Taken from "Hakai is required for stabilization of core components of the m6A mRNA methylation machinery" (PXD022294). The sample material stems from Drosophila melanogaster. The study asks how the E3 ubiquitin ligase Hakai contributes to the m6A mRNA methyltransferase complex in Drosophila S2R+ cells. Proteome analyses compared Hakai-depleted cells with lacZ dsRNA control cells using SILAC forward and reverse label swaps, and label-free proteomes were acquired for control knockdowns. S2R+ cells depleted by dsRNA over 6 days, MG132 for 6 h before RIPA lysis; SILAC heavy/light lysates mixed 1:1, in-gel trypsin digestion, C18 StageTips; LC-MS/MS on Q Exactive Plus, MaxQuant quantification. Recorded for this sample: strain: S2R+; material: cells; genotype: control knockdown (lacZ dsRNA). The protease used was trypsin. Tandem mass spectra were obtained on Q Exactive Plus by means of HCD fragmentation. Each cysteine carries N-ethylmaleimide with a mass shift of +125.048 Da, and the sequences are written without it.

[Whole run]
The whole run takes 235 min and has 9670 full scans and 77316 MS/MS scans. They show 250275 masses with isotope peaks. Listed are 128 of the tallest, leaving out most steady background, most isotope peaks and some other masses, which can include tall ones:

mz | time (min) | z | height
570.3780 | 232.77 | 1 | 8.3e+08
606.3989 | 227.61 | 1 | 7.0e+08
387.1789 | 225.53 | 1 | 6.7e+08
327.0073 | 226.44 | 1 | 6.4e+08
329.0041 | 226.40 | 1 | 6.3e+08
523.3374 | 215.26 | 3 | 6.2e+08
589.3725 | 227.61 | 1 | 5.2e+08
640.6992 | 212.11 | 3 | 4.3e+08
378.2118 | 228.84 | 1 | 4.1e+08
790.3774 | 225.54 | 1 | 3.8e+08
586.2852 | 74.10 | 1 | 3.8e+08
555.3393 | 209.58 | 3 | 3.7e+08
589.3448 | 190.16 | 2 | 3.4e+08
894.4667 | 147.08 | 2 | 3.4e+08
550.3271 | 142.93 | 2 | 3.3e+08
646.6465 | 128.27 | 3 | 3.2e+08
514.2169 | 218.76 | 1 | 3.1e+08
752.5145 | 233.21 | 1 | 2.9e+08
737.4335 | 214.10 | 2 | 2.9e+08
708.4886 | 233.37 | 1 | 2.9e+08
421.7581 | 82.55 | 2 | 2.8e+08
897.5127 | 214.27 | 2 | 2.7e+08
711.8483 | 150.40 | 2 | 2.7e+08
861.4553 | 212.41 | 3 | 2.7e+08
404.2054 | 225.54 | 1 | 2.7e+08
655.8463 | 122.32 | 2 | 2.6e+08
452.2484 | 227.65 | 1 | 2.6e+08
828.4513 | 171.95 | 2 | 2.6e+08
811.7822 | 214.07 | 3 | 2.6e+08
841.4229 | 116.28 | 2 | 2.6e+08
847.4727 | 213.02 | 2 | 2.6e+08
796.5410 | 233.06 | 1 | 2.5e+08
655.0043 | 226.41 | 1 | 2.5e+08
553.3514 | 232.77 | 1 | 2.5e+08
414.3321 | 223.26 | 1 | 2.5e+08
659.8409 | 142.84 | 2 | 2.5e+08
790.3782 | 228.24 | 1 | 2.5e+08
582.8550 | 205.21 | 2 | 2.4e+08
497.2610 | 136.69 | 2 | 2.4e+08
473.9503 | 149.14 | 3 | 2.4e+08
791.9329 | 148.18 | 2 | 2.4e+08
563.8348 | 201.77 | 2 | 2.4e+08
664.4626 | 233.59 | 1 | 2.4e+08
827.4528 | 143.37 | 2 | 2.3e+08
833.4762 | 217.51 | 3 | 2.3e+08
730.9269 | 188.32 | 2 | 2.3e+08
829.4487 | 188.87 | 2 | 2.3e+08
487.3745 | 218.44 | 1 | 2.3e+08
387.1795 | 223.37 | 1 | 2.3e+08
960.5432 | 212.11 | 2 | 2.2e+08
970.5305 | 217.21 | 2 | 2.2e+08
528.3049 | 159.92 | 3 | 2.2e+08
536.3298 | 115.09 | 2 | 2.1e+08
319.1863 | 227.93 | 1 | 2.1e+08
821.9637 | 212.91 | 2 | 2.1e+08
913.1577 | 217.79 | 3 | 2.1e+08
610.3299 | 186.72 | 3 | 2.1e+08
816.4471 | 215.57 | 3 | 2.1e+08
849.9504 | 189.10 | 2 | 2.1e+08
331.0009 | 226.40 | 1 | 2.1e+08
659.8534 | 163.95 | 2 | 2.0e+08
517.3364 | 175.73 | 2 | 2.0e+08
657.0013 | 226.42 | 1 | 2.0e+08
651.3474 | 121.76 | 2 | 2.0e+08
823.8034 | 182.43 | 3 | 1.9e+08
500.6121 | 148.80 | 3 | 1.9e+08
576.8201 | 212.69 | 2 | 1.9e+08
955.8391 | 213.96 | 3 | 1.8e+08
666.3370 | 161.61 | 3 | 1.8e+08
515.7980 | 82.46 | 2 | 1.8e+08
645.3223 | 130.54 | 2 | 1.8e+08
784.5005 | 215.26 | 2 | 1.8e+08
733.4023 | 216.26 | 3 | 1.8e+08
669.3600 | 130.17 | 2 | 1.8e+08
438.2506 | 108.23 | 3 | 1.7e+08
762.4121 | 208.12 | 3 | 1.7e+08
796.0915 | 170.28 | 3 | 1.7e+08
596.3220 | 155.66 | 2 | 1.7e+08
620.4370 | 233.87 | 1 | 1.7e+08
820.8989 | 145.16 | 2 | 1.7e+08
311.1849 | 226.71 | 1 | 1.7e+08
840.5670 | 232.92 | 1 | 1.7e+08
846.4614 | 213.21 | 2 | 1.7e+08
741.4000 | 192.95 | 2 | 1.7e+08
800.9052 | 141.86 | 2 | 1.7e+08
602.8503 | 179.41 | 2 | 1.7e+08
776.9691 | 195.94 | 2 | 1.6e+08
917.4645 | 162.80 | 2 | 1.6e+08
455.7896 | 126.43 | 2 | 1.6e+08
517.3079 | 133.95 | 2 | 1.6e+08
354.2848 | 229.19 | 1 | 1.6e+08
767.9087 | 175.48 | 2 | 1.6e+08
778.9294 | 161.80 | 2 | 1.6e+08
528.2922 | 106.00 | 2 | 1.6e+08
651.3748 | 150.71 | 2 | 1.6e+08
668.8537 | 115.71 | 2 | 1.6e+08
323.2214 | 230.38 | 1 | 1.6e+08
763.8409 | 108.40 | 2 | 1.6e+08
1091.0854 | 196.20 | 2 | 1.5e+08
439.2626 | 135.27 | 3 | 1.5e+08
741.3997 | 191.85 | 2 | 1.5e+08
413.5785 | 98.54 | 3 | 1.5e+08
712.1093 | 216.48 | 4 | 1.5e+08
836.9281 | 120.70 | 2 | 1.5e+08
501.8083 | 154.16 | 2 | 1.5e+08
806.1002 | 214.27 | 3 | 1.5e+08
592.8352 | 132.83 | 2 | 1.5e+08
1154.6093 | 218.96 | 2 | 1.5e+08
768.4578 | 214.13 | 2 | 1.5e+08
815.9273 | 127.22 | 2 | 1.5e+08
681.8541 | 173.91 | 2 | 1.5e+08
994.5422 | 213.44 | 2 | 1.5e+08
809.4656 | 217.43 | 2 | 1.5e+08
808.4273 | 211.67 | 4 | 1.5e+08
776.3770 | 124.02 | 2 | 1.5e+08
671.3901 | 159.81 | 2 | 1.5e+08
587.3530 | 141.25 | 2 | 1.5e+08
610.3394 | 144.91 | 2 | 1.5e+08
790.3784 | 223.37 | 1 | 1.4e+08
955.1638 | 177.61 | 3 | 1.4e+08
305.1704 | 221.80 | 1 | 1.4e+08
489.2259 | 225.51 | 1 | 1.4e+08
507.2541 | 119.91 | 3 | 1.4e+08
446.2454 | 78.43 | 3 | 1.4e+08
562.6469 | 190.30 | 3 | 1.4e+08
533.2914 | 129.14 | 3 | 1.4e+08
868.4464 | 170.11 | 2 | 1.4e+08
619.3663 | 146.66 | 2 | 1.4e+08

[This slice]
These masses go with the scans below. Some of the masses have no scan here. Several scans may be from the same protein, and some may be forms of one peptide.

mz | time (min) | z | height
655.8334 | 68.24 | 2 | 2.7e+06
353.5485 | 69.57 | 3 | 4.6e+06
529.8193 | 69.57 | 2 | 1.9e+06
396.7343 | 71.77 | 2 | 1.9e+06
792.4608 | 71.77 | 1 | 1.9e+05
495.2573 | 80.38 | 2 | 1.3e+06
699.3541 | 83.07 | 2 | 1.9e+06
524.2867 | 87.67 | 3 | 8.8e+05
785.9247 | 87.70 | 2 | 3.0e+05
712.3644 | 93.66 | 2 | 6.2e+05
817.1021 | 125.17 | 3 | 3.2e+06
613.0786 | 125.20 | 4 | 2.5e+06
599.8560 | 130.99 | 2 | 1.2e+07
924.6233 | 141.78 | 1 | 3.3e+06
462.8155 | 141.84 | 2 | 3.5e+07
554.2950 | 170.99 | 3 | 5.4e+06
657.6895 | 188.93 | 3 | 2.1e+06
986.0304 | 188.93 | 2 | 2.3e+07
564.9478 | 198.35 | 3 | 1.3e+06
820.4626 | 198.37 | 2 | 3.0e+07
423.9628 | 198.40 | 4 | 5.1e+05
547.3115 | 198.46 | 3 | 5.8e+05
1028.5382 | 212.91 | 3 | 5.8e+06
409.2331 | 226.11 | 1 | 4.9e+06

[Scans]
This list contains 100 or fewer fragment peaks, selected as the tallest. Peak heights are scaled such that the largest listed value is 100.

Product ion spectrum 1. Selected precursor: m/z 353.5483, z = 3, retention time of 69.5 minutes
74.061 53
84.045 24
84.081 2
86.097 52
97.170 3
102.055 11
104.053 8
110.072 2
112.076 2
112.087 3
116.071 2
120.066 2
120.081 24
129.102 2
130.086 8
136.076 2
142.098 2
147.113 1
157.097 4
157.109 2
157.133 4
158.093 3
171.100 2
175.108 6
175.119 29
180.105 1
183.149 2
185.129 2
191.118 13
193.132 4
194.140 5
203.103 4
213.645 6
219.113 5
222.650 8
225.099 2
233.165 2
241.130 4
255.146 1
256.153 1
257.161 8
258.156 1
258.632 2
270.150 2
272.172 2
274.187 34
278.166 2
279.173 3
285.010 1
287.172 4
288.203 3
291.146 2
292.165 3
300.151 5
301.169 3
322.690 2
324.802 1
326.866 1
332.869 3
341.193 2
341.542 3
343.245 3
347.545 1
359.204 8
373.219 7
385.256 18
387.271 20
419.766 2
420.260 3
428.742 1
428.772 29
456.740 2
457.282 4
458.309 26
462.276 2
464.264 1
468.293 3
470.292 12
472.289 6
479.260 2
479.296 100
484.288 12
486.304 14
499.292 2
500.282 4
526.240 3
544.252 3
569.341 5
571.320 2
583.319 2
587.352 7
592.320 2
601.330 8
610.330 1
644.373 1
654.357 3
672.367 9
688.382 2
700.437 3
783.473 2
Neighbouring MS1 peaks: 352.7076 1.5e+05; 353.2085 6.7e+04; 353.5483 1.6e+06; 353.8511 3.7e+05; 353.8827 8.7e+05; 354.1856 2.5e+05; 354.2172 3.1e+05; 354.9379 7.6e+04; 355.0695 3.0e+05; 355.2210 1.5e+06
Peptide matches:
1. TTRIEAIVR, probability 0.99
Source protein: Nuclear pore membrane glycoprotein 210 (Gp210, A1Z6H7)
Ions assigned: 74.061: a1, 84.045: immonium E-H2O, 86.097: immonium L/I, 102.055: immonium E, 112.087: immonium R-NH3, 157.109: y1-H2O, 157.133: int(AI-CO), 158.093: y1-NH3, 171.100: b3-H2O^2, 175.108: a2, 175.119: y1, 180.105: b3^2, 185.129: int(AI), 194.140: y3^2, 203.103: b2, 257.161: y2-NH3, 258.156: int(TR), 274.187: y2, 292.165: b5-H2O^2, 301.169: b5^2, 341.193: b3-H2O, 347.545: precursor-H2O^3, 359.204: b3, 387.271: y3, 419.766: y7-H2O^2, 420.260: y7-NH3^2, 428.772: y7^2, 458.309: y4, 470.292: y8-H2O^2, 472.289: b4, 479.296: y8^2, 500.282: int(TRIE), 569.341: y5-H2O, 583.319: b5-H2O, 587.352: y5, 601.330: b5, 644.373: a6, 654.357: b6-H2O, 672.367: b6, 700.437: y6

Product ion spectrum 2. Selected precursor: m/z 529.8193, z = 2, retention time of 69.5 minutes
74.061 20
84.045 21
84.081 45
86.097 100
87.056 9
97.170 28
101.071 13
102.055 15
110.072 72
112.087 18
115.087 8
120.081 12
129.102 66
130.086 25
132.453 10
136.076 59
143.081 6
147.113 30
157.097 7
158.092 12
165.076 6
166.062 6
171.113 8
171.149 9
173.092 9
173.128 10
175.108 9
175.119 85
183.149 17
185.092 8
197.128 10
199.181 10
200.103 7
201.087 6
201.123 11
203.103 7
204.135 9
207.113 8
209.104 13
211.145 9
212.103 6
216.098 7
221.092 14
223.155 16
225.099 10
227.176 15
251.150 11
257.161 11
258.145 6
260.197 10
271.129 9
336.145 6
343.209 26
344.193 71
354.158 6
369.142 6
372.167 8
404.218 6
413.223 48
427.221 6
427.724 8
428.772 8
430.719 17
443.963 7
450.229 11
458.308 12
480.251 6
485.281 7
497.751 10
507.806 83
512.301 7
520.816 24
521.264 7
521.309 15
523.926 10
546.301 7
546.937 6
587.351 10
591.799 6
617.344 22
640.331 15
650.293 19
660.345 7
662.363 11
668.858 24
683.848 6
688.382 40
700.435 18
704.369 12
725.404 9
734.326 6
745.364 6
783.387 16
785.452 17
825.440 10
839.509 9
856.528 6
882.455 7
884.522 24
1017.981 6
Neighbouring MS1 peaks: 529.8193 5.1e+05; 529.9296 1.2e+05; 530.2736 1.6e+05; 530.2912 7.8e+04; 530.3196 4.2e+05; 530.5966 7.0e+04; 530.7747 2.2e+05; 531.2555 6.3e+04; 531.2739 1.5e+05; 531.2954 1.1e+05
Same neutral mass as scan 1, at another charge and at about the same time. The peaks in common include that scan's b2, y1, y4, y5, y6 and y7^2.
Peptide matches:
1. TTRIEAIVR, probability 0.99
Source protein: Nuclear pore membrane glycoprotein 210 (Gp210, A1Z6H7)
Ions assigned: 74.061: a1, 84.045: immonium E-H2O, 86.097: immonium L/I, 102.055: immonium E, 112.087: immonium R-NH3, 158.092: y1-NH3, 175.108: a2, 175.119: y1, 185.092: b2-H2O, 203.103: b2, 257.161: y2-NH3, 428.772: y7^2, 458.308: y4, 520.816: precursor-H2O^2, 521.309: precursor-NH3^2, 587.351: y5, 700.435: y6, 785.452: b7, 839.509: y7-NH3, 856.528: y7, 884.522: b8

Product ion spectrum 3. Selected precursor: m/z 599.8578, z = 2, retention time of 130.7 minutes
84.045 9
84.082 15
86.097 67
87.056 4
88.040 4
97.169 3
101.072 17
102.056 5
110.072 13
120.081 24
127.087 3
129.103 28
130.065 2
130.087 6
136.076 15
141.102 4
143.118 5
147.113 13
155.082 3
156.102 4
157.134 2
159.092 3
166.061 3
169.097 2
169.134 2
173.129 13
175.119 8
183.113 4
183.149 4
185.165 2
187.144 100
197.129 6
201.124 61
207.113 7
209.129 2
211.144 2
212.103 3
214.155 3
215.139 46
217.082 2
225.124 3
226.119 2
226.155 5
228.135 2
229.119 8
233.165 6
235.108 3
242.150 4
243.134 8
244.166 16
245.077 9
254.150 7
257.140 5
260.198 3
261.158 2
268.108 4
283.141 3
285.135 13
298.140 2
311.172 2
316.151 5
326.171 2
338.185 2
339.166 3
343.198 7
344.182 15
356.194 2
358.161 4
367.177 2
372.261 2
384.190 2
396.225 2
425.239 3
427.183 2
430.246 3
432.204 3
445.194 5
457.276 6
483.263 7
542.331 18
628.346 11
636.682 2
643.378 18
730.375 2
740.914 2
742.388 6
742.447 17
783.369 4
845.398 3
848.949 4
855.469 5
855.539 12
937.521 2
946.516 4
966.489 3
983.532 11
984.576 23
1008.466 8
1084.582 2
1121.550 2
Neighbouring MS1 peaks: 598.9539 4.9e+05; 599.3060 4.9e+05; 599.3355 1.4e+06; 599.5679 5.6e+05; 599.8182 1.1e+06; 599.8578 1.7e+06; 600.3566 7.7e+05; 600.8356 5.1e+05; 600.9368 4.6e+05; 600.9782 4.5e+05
Peptide matches:
1. TLELVTPNAIK, probability 0.99
Source protein: Nuclear pore membrane glycoprotein 210 (Gp210, A1Z6H7)
Ions assigned: 84.045: immonium E-H2O, 84.082: immonium K-NH3, 86.097: immonium L/I, 87.056: immonium N, 102.056: immonium E, 129.103: y1-H2O, 130.087: y1-NH3, 147.113: y1, 187.144: a2, 197.129: b2-H2O, 215.139: b2, 260.198: y2, 283.141: int(PNA), 326.171: b3-H2O, 344.182: b3, 384.190: int(TPNA), 396.225: int(PNAI), 542.331: y5, 643.378: y6, 742.447: y7, 855.539: y8, 984.576: y9

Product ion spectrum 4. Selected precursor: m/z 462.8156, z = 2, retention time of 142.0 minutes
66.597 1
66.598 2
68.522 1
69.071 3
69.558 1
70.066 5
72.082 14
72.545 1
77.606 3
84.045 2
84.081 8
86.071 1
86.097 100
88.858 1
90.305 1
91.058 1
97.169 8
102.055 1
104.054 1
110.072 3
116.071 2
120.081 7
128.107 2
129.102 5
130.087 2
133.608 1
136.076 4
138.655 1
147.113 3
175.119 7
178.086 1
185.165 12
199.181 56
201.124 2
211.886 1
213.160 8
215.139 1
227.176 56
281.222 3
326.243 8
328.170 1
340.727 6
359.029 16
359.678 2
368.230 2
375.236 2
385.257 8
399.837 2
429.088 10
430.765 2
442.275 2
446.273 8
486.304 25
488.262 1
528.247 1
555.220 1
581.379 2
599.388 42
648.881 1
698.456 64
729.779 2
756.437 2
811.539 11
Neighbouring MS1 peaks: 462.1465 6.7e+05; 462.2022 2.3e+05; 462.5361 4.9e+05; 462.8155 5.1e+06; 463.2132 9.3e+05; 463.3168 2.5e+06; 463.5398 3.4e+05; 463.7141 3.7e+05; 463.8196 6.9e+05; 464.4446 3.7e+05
Peptide matches:
1. ILVLTPLR, probability 0.99
Source protein: Nuclear pore membrane glycoprotein 210 (Gp210, A1Z6H7)
Ions assigned: 70.066: immonium P, 72.082: immonium V, 86.097: immonium L/I, 175.119: y1, 185.165: int(LV-CO), 199.181: a2, 213.160: int(LV), 215.139: int(LT), 227.176: b2, 326.243: b3, 340.727: y6-H2O^2, 368.230: y3-NH3, 385.257: y3, 486.304: y4, 581.379: y5-H2O, 599.388: y5, 698.456: y6, 811.539: y7

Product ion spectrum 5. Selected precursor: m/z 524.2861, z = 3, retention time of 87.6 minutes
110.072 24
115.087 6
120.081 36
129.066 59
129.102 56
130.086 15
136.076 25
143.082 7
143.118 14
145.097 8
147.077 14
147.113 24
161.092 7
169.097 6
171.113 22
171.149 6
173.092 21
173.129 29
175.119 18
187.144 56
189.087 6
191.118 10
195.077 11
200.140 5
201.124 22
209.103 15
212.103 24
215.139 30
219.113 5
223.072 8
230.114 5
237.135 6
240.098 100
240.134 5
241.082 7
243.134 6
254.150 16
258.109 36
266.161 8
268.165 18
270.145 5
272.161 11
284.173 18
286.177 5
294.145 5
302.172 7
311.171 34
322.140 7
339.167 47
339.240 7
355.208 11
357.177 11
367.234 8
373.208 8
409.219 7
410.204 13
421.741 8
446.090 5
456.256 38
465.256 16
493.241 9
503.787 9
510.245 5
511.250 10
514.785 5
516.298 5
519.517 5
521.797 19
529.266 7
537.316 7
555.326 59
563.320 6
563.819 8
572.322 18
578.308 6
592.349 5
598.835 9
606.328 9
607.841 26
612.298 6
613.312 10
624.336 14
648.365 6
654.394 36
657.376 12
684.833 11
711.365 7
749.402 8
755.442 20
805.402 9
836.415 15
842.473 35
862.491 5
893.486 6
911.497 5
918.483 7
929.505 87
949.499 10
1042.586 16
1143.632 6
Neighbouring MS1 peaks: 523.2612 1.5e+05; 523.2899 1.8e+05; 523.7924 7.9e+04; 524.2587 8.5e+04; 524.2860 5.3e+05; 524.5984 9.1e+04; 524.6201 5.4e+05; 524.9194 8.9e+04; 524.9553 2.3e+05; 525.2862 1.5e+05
Peptide matches:
1. EQVATISSTVVTAHK, probability 0.99
Source protein: Nuclear pore membrane glycoprotein 210 (Gp210, A1Z6H7)
Ions assigned: 110.072: immonium H, 129.102: y1-H2O, 130.086: y1-NH3, 143.118: int(VA-CO), 145.097: int(AT-CO), 147.113: y1, 161.092: int(ST-CO), 171.113: int(VA), 173.092: int(AT), 173.129: int(IS-CO), 187.144: int(TI-CO), 189.087: int(ST), 201.124: int(IS), 209.103: int(AH), 215.139: int(TI), 230.114: a2, 240.098: b2-H2O, 241.082: b2-NH3, 254.150: int(VAT-H2O), 258.109: b2, 266.161: y2-H2O, 268.165: int(ATI-H2O), 272.161: int(VAT), 284.173: y2, 286.177: int(ATI), 302.172: int(TIS), 339.167: b3-H2O, 355.208: y3, 357.177: b3, 373.208: int(ATIS), 409.219: int(VTAH), 410.204: b4-H2O, 421.741: y8^2, 456.256: y4, 465.256: y9^2, 511.250: b5-H2O, 521.797: y10^2, 529.266: b5, 537.316: y5-H2O, 555.326: y5, 563.320: y11-H2O^2, 563.819: y11-H2O^2 isotope, 572.322: y11^2, 598.835: y12-H2O^2, 607.841: y12^2, 624.336: b6-H2O, 648.365: y13-H2O^2, 654.394: y6, 657.376: y13^2, 711.365: b7-H2O, 755.442: y7, 842.473: y8, 911.497: y9-H2O, 929.505: y9, 1042.586: y10, 1143.632: y11

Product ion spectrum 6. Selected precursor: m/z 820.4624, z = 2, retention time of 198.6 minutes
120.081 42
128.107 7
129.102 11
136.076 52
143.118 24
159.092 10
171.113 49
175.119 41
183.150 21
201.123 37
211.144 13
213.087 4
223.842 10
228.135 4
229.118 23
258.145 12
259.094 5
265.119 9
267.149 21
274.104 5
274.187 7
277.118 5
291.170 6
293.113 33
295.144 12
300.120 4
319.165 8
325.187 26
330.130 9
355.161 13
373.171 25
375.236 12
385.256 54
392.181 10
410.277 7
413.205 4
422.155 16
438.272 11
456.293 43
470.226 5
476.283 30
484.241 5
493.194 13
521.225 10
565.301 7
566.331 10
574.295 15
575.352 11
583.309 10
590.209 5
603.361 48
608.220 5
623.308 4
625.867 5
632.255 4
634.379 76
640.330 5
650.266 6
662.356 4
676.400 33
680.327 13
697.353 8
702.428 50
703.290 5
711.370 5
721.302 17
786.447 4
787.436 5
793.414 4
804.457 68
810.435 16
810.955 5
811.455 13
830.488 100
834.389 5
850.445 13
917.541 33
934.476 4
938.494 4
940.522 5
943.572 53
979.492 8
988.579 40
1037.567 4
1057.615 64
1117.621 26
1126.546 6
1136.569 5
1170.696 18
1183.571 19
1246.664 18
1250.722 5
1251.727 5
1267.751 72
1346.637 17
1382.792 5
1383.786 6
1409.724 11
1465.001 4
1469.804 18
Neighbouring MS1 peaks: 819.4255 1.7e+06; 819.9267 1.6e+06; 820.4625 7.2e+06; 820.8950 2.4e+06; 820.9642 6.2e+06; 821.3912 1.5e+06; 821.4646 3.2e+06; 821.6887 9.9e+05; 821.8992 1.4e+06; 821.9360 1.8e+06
Peptide matches:
1. VASDPLNIQVFAPIR, probability 0.99
Source protein: Nuclear pore membrane glycoprotein 210 (Gp210, A1Z6H7)
Ions assigned: 120.081: immonium F, 143.118: a2, 171.113: b2, 175.119: y1, 183.150: int(PL-CO), 211.144: int(PL), 213.087: int(DP), 228.135: int(LN), 258.145: b3, 274.104: int(ASD), 300.120: int(SDP), 325.187: int(PLN), 355.161: b4-H2O, 373.171: b4, 385.256: y3, 413.205: int(SDPL), 438.272: int(PLNI), 456.293: y4, 470.226: b5, 565.301: b6-H2O, 566.331: int(PLNIQ), 583.309: b6, 603.361: y5, 625.867: y11-NH3^2, 634.379: y11^2, 680.327: b7-NH3, 697.353: b7, 702.428: y6, 793.414: b8-NH3, 810.435: b8, 811.455: precursor-H2O^2, 830.488: y7, 938.494: b9, 943.572: y8, 1037.567: b10, 1057.615: y9, 1170.696: y10, 1250.722: y11-NH3, 1251.727: y11-NH3 isotope, 1267.751: y11, 1469.804: y13
Another precursor seems to contribute: DIYEEAIQTVTTVR [z=2] - 229.118: b2, 274.187: y2, 375.236: y3, 392.181: b3, 476.283: y4, 521.225: b4, 575.352: y5, 650.266: b5, 676.400: y6, 721.302: b6, 804.457: y7, 834.389: b7, 917.541: y8, 988.579: y9, 1117.621: y10, 1246.664: y11, 1409.724: y12

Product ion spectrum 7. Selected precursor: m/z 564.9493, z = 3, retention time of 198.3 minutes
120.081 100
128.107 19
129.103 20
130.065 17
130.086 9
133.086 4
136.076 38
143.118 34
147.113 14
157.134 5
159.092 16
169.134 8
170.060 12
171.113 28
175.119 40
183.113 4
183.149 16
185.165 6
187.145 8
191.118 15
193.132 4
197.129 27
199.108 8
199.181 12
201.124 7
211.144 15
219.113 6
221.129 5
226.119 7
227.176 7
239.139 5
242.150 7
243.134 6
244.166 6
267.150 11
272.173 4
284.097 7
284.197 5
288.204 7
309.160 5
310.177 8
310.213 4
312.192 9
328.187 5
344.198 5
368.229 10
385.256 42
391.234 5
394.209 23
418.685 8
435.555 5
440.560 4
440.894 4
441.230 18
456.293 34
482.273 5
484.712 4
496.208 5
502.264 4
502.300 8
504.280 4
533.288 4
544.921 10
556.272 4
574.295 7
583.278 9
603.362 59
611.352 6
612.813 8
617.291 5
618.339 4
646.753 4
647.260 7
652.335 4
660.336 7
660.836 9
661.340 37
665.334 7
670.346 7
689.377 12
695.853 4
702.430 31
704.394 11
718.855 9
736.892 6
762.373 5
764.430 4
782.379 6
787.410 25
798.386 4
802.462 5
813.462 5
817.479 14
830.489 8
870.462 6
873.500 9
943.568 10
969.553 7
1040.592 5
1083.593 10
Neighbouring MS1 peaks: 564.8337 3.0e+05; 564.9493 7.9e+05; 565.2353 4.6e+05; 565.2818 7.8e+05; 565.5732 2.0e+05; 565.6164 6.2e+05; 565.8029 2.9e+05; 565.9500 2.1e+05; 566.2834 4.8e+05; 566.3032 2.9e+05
Compared with scan 6, this peptide measures about 52.92 Da heavier. Shared peaks include scan 6's b2, y1, y3, y4, y5, y6, y7 and y8.
Peptide matches:
1. VASDPLNIQVFAPIR and an iron(III) ion in place of three protons (+52.911 Da), position not fixed by the fragments, probability 0.90
Source protein: Nuclear pore membrane glycoprotein 210 (Gp210, A1Z6H7)
Ions assigned: 120.081: immonium F, 143.118: a2, 171.113: b2, 175.119: y1, 193.132: y3^2, 288.204: y2, 368.229: y3-NH3, 385.256: y3, 456.293: y4, 603.362: y5, 702.430: y6, 813.462: y7-NH3, 830.489: y7, 943.568: y8, 1040.592: y9-NH3

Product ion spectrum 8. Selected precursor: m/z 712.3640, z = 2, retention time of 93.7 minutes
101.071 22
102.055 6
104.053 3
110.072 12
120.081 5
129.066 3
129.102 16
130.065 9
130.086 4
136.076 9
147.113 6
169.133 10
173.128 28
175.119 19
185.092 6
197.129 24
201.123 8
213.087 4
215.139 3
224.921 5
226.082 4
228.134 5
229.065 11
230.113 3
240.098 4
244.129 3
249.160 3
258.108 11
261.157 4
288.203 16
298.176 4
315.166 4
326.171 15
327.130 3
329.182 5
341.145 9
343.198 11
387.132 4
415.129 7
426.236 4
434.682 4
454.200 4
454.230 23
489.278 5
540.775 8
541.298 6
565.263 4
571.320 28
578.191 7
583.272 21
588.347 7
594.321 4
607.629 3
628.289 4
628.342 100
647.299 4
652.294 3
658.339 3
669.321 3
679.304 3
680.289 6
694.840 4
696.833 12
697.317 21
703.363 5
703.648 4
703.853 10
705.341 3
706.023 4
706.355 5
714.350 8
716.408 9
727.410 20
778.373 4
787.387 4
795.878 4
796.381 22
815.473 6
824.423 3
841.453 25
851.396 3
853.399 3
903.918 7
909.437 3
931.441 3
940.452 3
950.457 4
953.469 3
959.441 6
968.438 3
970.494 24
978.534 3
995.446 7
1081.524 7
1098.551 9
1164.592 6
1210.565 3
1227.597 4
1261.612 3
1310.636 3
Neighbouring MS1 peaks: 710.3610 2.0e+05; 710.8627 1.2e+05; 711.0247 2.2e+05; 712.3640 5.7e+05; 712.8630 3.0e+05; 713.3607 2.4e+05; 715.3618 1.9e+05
Peptide matches:
1. [Delta:H(2)C(2)]-LGEQENVGPGEIR, probability 0.80
2. none of these, probability 0.20
Source protein: Nuclear pore membrane glycoprotein 210 (Gp210, A1Z6H7), if the peptide is right
Ions assigned: 101.071: immonium Q, 102.055: immonium E, 169.133: a2, 175.119: y1, 197.129: b2, 230.113: int(EQ-CO), 240.098: int(EQ-H2O), 258.108: int(EQ), 288.203: y2, 298.176: a3, 326.171: b3, 341.145: int(GPGE), 426.236: a4, 454.230: b4, 540.775: y10-H2O^2, 565.263: b5-H2O, 571.320: y5, 583.272: b5, 628.342: y6, 669.321: a6, 679.304: b6-H2O, 680.289: b6-NH3, 697.317: b6, 703.363: precursor-H2O^2, 703.853: precursor-NH3^2, 727.410: y7, 778.373: b7-H2O, 796.381: b7, 824.423: y8-NH3, 841.453: y8, 853.399: b8, 950.457: b9, 953.469: y9-NH3, 970.494: y9, 1081.524: y10-NH3, 1098.551: y10, 1210.565: y11-NH3, 1227.597: y11

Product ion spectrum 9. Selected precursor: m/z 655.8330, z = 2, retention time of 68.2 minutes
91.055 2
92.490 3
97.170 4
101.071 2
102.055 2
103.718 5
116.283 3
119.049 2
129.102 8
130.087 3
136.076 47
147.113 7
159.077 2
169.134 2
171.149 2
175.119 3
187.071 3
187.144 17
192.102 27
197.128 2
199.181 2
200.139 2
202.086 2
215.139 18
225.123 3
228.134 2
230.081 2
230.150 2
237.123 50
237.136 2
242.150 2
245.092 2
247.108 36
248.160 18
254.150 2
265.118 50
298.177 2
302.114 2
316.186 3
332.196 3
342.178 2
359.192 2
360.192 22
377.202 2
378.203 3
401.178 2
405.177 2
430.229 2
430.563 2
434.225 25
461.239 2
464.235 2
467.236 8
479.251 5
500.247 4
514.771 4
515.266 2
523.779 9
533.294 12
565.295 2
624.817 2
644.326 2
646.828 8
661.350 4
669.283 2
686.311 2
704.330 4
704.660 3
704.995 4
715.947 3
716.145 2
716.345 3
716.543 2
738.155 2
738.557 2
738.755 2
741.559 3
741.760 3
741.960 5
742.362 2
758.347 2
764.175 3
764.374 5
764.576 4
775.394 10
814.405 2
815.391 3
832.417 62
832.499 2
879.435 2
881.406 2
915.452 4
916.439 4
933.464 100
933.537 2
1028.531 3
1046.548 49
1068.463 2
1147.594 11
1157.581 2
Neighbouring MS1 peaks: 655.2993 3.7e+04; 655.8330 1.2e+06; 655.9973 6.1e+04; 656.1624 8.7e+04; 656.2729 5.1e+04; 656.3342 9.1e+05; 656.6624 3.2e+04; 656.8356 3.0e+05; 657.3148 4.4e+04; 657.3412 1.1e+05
Peptide matches:
1. YTITGNQVGETK, probability 0.99
Source protein: Nuclear pore membrane glycoprotein 210 (Gp210, A1Z6H7)
Ions assigned: 101.071: immonium Q, 102.055: immonium E, 129.102: y1-H2O, 130.087: y1-NH3, 136.076: immonium Y, 147.113: y1, 159.077: int(TG), 187.071: int(GE), 187.144: int(TI-CO), 197.128: int(TI-H2O), 200.139: int(QV-CO), 215.139: int(TI), 228.134: int(QV), 230.150: y2-H2O, 237.123: a2, 247.108: b2-H2O, 248.160: y2, 265.118: b2, 298.177: int(TIT-H2O), 316.186: int(TIT), 342.178: int(NQV), 359.192: y3-H2O, 360.192: b3-H2O, 377.202: y3, 378.203: b3, 401.178: int(TGNQ), 434.225: y4, 461.239: b4-H2O, 467.236: y9^2, 479.251: b4, 514.771: y10-H2O^2, 515.266: y10-NH3^2, 523.779: y10^2, 533.294: y5, 565.295: y11-H2O^2, 644.326: y6-NH3, 646.828: precursor-H2O^2, 661.350: y6, 775.394: y7, 814.405: y8-H2O, 815.391: y8-NH3, 832.417: y8, 915.452: y9-H2O, 933.464: y9, 1028.531: y10-H2O, 1046.548: y10, 1147.594: y11

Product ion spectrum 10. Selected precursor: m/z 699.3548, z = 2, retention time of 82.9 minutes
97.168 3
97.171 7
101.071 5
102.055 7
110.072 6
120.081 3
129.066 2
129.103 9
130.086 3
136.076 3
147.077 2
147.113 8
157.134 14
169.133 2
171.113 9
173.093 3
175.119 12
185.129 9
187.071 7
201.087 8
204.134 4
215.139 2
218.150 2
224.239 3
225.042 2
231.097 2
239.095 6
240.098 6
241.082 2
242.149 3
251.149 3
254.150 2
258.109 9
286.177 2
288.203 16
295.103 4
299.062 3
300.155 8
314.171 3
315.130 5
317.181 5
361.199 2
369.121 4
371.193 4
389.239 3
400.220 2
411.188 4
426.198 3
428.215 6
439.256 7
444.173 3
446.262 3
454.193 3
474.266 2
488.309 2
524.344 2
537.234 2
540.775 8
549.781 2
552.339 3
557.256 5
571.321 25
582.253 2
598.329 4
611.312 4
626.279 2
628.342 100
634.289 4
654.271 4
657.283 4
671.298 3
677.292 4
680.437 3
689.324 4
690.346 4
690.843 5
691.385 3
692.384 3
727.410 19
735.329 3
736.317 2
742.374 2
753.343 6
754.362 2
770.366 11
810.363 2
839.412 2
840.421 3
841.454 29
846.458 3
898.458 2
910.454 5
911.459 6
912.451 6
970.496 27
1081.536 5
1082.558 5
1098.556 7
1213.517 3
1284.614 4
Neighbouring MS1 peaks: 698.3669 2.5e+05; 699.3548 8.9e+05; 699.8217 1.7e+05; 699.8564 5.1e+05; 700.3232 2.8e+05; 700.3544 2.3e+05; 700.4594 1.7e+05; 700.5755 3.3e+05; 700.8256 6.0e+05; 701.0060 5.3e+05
Peptide matches:
1. LGEQENVGPGEIR, probability 0.99
Source protein: Nuclear pore membrane glycoprotein 210 (Gp210, A1Z6H7)
Ions assigned: 101.071: immonium Q, 102.055: immonium E, 171.113: b2, 175.119: y1, 187.071: int(GE), 240.098: int(EQ-H2O), 254.150: int(VGP), 258.109: int(EQ), 288.203: y2, 300.155: b3, 315.130: int(GEQ), 400.220: y3-NH3, 411.188: b4-NH3, 428.215: b4, 444.173: int(GEQE), 474.266: y4, 540.775: y10-H2O^2, 549.781: y10^2, 557.256: b5, 571.321: y5, 611.312: y6-NH3, 628.342: y6, 654.271: b6-NH3, 671.298: b6, 690.346: precursor-H2O^2, 690.843: precursor-NH3^2, 727.410: y7, 742.374: a7, 753.343: b7-NH3, 770.366: b7, 810.363: b8-NH3, 841.454: y8, 970.496: y9, 1081.536: y10-NH3, 1098.556: y10, 1284.614: y12

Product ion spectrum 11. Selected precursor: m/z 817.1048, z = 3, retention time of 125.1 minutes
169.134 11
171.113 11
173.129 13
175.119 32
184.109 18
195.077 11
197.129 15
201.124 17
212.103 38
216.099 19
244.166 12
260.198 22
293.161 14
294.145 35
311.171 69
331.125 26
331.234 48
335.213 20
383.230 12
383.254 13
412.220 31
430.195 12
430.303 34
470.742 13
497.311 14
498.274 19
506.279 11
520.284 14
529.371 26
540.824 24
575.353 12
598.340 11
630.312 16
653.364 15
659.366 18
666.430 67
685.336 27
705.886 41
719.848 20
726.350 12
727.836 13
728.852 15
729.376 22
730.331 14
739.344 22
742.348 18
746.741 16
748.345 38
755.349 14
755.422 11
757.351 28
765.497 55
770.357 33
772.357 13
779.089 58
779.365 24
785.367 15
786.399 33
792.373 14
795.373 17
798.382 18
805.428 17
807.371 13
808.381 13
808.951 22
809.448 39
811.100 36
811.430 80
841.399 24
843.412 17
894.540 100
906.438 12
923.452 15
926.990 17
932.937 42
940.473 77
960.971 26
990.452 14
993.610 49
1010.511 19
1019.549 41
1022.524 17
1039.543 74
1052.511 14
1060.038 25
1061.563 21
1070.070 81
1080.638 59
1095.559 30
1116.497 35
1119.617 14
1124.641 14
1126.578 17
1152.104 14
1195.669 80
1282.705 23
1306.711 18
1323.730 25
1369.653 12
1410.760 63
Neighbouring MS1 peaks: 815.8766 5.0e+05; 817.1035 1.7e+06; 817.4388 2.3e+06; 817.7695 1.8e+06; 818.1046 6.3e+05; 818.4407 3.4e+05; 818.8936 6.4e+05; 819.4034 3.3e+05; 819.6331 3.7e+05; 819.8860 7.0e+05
Peptide matches:
1. NPVTGKDEVVSQDSVEVHVVALK, probability 0.99
Source protein: Nuclear pore membrane glycoprotein 210 (Gp210, A1Z6H7)
Ions assigned: 169.134: int(PV-CO), 171.113: int(VA), 173.129: int(VT-CO), 184.109: a2, 195.077: b2-NH3, 197.129: int(PV), 201.124: int(VT), 212.103: b2, 216.099: int(SQ), 260.198: y2, 293.161: b3-H2O, 294.145: b3-NH3, 311.171: b3, 331.125: int(SQD), 331.234: y3, 383.254: y7^2, 412.220: b4, 430.195: int(GKDE), 430.303: y4, 470.742: b9^2, 497.311: y9^2, 529.371: y5, 540.824: y10^2, 598.340: y11^2, 653.364: y12-H2O^2, 666.430: y6, 685.336: b13^2, 705.886: y13^2, 719.848: b14-H2O^2, 728.852: b14^2, 746.741: y21^3, 755.422: y14^2, 765.497: y7, 779.089: y22^3, 811.100: precursor-H2O^3, 811.430: precursor-NH3^3, 841.399: b8, 894.540: y8, 923.452: b9-NH3, 926.990: y17^2, 940.473: b9, 960.971: b18^2, 993.610: y9, 1010.511: b19^2, 1019.549: y19^2, 1022.524: b10-NH3, 1039.543: b10, 1060.038: b20^2, 1061.563: y20-NH3^2, 1070.070: y20^2, 1080.638: y10, 1095.559: b21^2, 1119.617: y21^2, 1126.578: b11, 1152.104: b22^2, 1195.669: y11, 1306.711: y12-NH3, 1323.730: y12, 1369.653: b13, 1410.760: y13

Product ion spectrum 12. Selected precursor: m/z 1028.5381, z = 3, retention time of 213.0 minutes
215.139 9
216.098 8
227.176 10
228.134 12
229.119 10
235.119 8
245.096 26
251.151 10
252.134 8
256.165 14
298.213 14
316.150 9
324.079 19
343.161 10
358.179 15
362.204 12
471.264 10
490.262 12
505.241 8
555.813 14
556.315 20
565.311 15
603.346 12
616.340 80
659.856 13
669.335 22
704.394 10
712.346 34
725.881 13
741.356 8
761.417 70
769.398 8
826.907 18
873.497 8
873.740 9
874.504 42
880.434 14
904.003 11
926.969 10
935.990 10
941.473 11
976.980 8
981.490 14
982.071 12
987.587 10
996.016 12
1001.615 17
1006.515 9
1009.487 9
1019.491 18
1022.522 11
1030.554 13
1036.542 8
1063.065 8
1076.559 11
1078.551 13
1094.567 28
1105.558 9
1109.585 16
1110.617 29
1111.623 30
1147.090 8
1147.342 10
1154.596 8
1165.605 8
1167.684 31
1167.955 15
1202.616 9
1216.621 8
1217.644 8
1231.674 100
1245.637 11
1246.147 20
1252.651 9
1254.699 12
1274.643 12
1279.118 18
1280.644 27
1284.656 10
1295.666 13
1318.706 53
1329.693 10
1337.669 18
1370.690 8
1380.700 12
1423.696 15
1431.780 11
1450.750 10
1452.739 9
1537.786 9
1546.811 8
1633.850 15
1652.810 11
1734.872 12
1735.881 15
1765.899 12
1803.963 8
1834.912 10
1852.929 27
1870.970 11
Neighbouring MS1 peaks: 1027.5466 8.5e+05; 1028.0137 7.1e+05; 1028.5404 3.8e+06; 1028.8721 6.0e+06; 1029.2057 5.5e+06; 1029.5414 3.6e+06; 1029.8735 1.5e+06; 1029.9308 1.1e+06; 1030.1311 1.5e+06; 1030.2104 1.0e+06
Peptide matches:
1. IHSGAVM[Oxidation]PATLWGLSDLSPM[Oxidation]ILGTLQNTK, probability 0.99
Source protein: Nuclear pore membrane glycoprotein 210 (Gp210, A1Z6H7)
Ions assigned: 215.139: int(TL), 216.098: int(NT), 227.176: int(IL), 228.134: int(GAV), 229.119: int(DL), 245.096: int(M[Oxidation]P), 251.151: b2, 316.150: int(LSD), 358.179: int(PM[Oxidation]I), 362.204: y3, 471.264: int(PM[Oxidation]IL), 490.262: y4, 565.311: b6, 603.346: y5, 616.340: y11^2, 659.856: y12^2, 669.335: b13^2, 704.394: y6, 712.346: b7, 725.881: b14^2, 761.417: y7, 769.398: b15^2, 826.907: b16^2, 874.504: y8, 880.434: b9, 926.969: b18^2, 981.490: b10, 987.587: y9, 1076.559: b11-H2O, 1094.567: b11, 1105.558: b21^2, 1231.674: y11, 1252.651: a12, 1254.699: y12-CH4SO, 1280.644: b12, 1318.706: y12, 1337.669: b13, 1431.780: y13, 1450.750: b14, 1537.786: b15, 1546.811: y14, 1633.850: y15, 1652.810: b16, 1765.899: b17, 1803.963: y17, 1834.912: b18-H2O, 1852.929: b18

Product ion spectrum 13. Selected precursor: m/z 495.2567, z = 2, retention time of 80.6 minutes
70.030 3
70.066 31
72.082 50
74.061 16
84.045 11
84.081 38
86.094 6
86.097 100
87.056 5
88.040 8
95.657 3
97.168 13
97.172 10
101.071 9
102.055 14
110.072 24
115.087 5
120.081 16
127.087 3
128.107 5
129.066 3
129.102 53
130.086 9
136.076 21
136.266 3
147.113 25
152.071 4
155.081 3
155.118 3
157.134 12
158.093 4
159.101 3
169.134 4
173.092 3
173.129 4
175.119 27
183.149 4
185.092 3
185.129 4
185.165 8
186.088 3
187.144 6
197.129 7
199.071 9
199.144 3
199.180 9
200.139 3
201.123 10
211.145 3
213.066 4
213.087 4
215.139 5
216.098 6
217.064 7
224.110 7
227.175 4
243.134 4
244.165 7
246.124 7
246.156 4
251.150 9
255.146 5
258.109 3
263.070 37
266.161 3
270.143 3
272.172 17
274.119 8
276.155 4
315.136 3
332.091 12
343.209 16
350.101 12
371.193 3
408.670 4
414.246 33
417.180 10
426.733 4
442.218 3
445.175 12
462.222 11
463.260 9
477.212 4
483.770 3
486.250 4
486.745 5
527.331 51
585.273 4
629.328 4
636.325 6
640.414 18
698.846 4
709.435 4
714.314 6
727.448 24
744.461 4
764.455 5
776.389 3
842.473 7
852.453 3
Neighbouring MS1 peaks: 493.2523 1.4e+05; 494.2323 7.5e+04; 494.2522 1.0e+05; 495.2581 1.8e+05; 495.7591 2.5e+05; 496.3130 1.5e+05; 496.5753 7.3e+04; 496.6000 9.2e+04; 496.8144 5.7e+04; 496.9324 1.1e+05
Peptide matches:
1. M[Oxidation]DSILAAPR, probability 0.99
Source protein: Nuclear pore membrane glycoprotein 210 (Gp210, A1Z6H7)
Ions assigned: 70.066: immonium P, 86.097: immonium L/I, 88.040: immonium D, 158.093: y1-NH3, 175.119: y1, 199.071: b2-CH4SO, 255.146: y2-NH3, 263.070: b2, 272.172: y2, 332.091: b3-H2O, 343.209: y3, 350.101: b3, 414.246: y4, 445.175: b4-H2O, 463.260: precursor-CH4SO^2, 486.250: precursor-H2O^2, 486.745: precursor-NH3^2, 527.331: y5, 640.414: y6, 709.435: y7-H2O, 727.448: y7, 842.473: y8

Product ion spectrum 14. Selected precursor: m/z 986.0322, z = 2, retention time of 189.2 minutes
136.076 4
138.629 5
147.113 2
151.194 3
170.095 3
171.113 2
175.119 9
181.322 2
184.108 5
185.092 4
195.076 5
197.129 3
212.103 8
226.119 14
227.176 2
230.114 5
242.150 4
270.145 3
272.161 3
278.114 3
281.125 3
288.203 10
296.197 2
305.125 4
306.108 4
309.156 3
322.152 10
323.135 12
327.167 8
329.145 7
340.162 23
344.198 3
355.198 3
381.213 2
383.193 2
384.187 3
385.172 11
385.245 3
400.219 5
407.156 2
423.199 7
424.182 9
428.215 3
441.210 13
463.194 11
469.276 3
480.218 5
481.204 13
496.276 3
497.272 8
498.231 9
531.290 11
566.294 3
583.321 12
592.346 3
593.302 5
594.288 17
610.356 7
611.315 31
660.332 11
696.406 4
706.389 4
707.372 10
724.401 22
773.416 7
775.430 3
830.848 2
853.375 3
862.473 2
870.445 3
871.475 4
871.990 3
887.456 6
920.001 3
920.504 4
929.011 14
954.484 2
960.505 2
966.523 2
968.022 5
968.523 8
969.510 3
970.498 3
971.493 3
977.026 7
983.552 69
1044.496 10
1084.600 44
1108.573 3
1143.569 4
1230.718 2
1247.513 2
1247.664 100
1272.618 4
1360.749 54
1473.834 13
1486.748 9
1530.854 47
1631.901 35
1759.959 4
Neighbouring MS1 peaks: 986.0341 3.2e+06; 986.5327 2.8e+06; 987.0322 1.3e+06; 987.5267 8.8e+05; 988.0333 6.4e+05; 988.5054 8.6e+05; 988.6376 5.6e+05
Peptide matches:
1. NPQTGLIYTPLIENEIR, probability 0.99
Source protein: Nuclear pore membrane glycoprotein 210 (Gp210, A1Z6H7)
Ions assigned: 136.076: immonium Y, 171.113: int(GL), 175.119: y1, 184.108: a2, 195.076: b2-NH3, 212.103: b2, 226.119: int(PQ), 227.176: int(LI), 230.114: int(QT), 272.161: int(TGL), 288.203: y2, 309.156: int(PQT-H2O), 322.152: b3-H2O, 323.135: b3-NH3, 327.167: int(PQT), 340.162: b3, 384.187: int(PQTG), 385.245: int(TGLI), 400.219: y3-NH3, 423.199: b4-H2O, 424.182: b4-NH3, 441.210: b4, 480.218: b5-H2O, 481.204: b5-NH3, 497.272: int(PQTGL), 498.231: b5, 531.290: y4, 583.321: a6, 593.302: b6-H2O, 594.288: b6-NH3, 610.356: int(PQTGLI), 611.315: b6, 660.332: y5, 696.406: a7, 706.389: b7-H2O, 707.372: b7-NH3, 724.401: b7, 773.416: y6, 871.475: y15-H2O^2, 887.456: b8, 920.001: y16-H2O^2, 920.504: y16-NH3^2, 929.011: y16^2, 966.523: y8-NH3, 970.498: b9-H2O, 971.493: b9-NH3, 977.026: precursor-H2O^2, 983.552: y8, 1084.600: y9, 1247.664: y10, 1360.749: y11, 1473.834: y12, 1530.854: y13, 1631.901: y14, 1759.959: y15

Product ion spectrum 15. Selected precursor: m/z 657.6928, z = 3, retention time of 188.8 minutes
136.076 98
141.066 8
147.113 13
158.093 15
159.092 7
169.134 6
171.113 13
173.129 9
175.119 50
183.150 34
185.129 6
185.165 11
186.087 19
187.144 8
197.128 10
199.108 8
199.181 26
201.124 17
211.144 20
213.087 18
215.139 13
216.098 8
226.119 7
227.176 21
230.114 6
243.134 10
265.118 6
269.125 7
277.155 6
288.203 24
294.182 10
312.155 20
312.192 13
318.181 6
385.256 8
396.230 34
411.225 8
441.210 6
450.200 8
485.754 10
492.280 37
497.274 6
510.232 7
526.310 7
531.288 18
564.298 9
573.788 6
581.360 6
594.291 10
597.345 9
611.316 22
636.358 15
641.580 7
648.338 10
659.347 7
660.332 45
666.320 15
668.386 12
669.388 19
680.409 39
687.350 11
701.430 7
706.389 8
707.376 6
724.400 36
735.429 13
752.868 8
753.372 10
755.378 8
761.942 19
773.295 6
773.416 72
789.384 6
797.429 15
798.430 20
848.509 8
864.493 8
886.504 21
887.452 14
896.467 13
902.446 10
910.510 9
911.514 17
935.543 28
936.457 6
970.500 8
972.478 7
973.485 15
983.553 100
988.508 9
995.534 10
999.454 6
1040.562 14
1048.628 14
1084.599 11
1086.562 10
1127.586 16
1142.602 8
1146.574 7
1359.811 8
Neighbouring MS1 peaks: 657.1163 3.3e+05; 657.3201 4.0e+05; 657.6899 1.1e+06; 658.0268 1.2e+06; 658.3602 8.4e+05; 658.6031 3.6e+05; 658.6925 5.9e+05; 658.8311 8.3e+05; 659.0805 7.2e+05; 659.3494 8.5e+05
Same neutral mass as scan 14, at another charge and at about the same time. Shared peaks include that scan's b7, y1, y2, y4, y5, y6, y8 and y9.
Peptide matches:
1. NPQTGLIYTPLIENEIR, probability 0.99
Source protein: Nuclear pore membrane glycoprotein 210 (Gp210, A1Z6H7)
Ions assigned: 136.076: immonium Y, 158.093: y1-NH3, 175.119: y1, 288.203: y2, 294.182: int(TPL-H2O), 312.192: int(TPL), 441.210: b4, 492.280: y8^2, 497.274: int(PQTGL), 531.288: y4, 594.291: b6-NH3, 611.316: b6, 660.332: y5, 706.389: b7-H2O, 707.376: b7-NH3, 724.400: b7, 773.416: y6, 886.504: y7, 970.500: b9-H2O, 983.553: y8, 988.508: b9, 1084.599: y9

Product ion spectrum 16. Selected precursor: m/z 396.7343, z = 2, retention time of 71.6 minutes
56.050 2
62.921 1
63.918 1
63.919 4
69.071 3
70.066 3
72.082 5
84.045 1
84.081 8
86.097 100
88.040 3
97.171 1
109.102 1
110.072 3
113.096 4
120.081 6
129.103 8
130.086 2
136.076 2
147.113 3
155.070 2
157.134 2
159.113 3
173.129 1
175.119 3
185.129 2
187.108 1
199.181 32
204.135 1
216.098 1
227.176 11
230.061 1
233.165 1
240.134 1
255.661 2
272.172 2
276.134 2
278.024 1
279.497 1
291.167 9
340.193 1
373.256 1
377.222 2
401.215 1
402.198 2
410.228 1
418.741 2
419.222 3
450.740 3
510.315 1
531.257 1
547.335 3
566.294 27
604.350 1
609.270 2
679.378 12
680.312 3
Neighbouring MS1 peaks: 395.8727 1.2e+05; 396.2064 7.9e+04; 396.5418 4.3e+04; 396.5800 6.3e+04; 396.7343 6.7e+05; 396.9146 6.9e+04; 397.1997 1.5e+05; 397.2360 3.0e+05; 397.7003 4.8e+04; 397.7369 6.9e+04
Peptide matches:
1. ILFQSGK, probability 0.99
Source protein: Nuclear pore membrane glycoprotein 210 (Gp210, A1Z6H7)
Ions assigned: 84.045: immonium Q-NH3, 84.081: immonium K-NH3, 86.097: immonium L/I, 120.081: immonium F, 129.103: y1-H2O, 130.086: y1-NH3, 147.113: y1, 187.108: y2-NH3, 199.181: a2, 204.135: y2, 216.098: int(QS), 227.176: b2, 276.134: int(FQ), 291.167: y3, 340.193: y6^2, 401.215: y4-H2O, 402.198: y4-NH3, 419.222: y4, 566.294: y5, 679.378: y6

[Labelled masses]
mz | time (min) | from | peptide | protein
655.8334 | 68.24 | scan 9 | YTITGNQVGETK | Gp210
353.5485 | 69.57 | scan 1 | TTRIEAIVR | Gp210
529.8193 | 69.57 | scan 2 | TTRIEAIVR | Gp210
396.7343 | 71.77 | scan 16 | ILFQSGK | Gp210
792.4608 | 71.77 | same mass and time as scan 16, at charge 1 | ILFQSGK | Gp210
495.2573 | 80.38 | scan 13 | M[Oxidation]DSILAAPR | Gp210
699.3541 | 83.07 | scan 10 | LGEQENVGPGEIR | Gp210
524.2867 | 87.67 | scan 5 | EQVATISSTVVTAHK | Gp210
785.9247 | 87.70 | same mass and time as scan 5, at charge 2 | EQVATISSTVVTAHK | Gp210
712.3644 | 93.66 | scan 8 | [Delta:H(2)C(2)]-LGEQENVGPGEIR (uncertain) | Gp210, if the peptide is right
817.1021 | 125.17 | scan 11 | NPVTGKDEVVSQDSVEVHVVALK | Gp210
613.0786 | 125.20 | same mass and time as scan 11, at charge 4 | NPVTGKDEVVSQDSVEVHVVALK | Gp210
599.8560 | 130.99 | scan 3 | TLELVTPNAIK | Gp210
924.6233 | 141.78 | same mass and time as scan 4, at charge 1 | ILVLTPLR | Gp210
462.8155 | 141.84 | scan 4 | ILVLTPLR | Gp210
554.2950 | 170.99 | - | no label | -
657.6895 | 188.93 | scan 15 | NPQTGLIYTPLIENEIR | Gp210
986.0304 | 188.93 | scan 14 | NPQTGLIYTPLIENEIR | Gp210
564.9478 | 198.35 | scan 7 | VASDPLNIQVFAPIR with an iron(III) ion in place of three protons (+52.911 Da) (unlocalised) | Gp210
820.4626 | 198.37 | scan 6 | VASDPLNIQVFAPIR | Gp210
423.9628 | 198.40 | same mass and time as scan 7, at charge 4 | VASDPLNIQVFAPIR with an iron(III) ion in place of three protons (+52.911 Da) (unlocalised) | Gp210
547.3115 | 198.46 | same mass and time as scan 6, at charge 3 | VASDPLNIQVFAPIR | Gp210
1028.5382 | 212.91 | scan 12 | IHSGAVM[Oxidation]PATLWGLSDLSPM[Oxidation]ILGTLQNTK | Gp210
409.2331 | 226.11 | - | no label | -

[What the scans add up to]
- Scans 1, 2, 3, 4, 5, 6, 7, 9, 10, 11, 12, 13, 14, 15 and 16: 12 peptides of Nuclear pore membrane glycoprotein 210 (Gp210, A1Z6H7). These scans cover residues 861-877, 932-939, 980-988, 1023-1054, 1059-1073, 1108-1122, 1136-1158, 1169-1197 and 1265-1284 of its 1876 residues. Scan 8 may belong here too.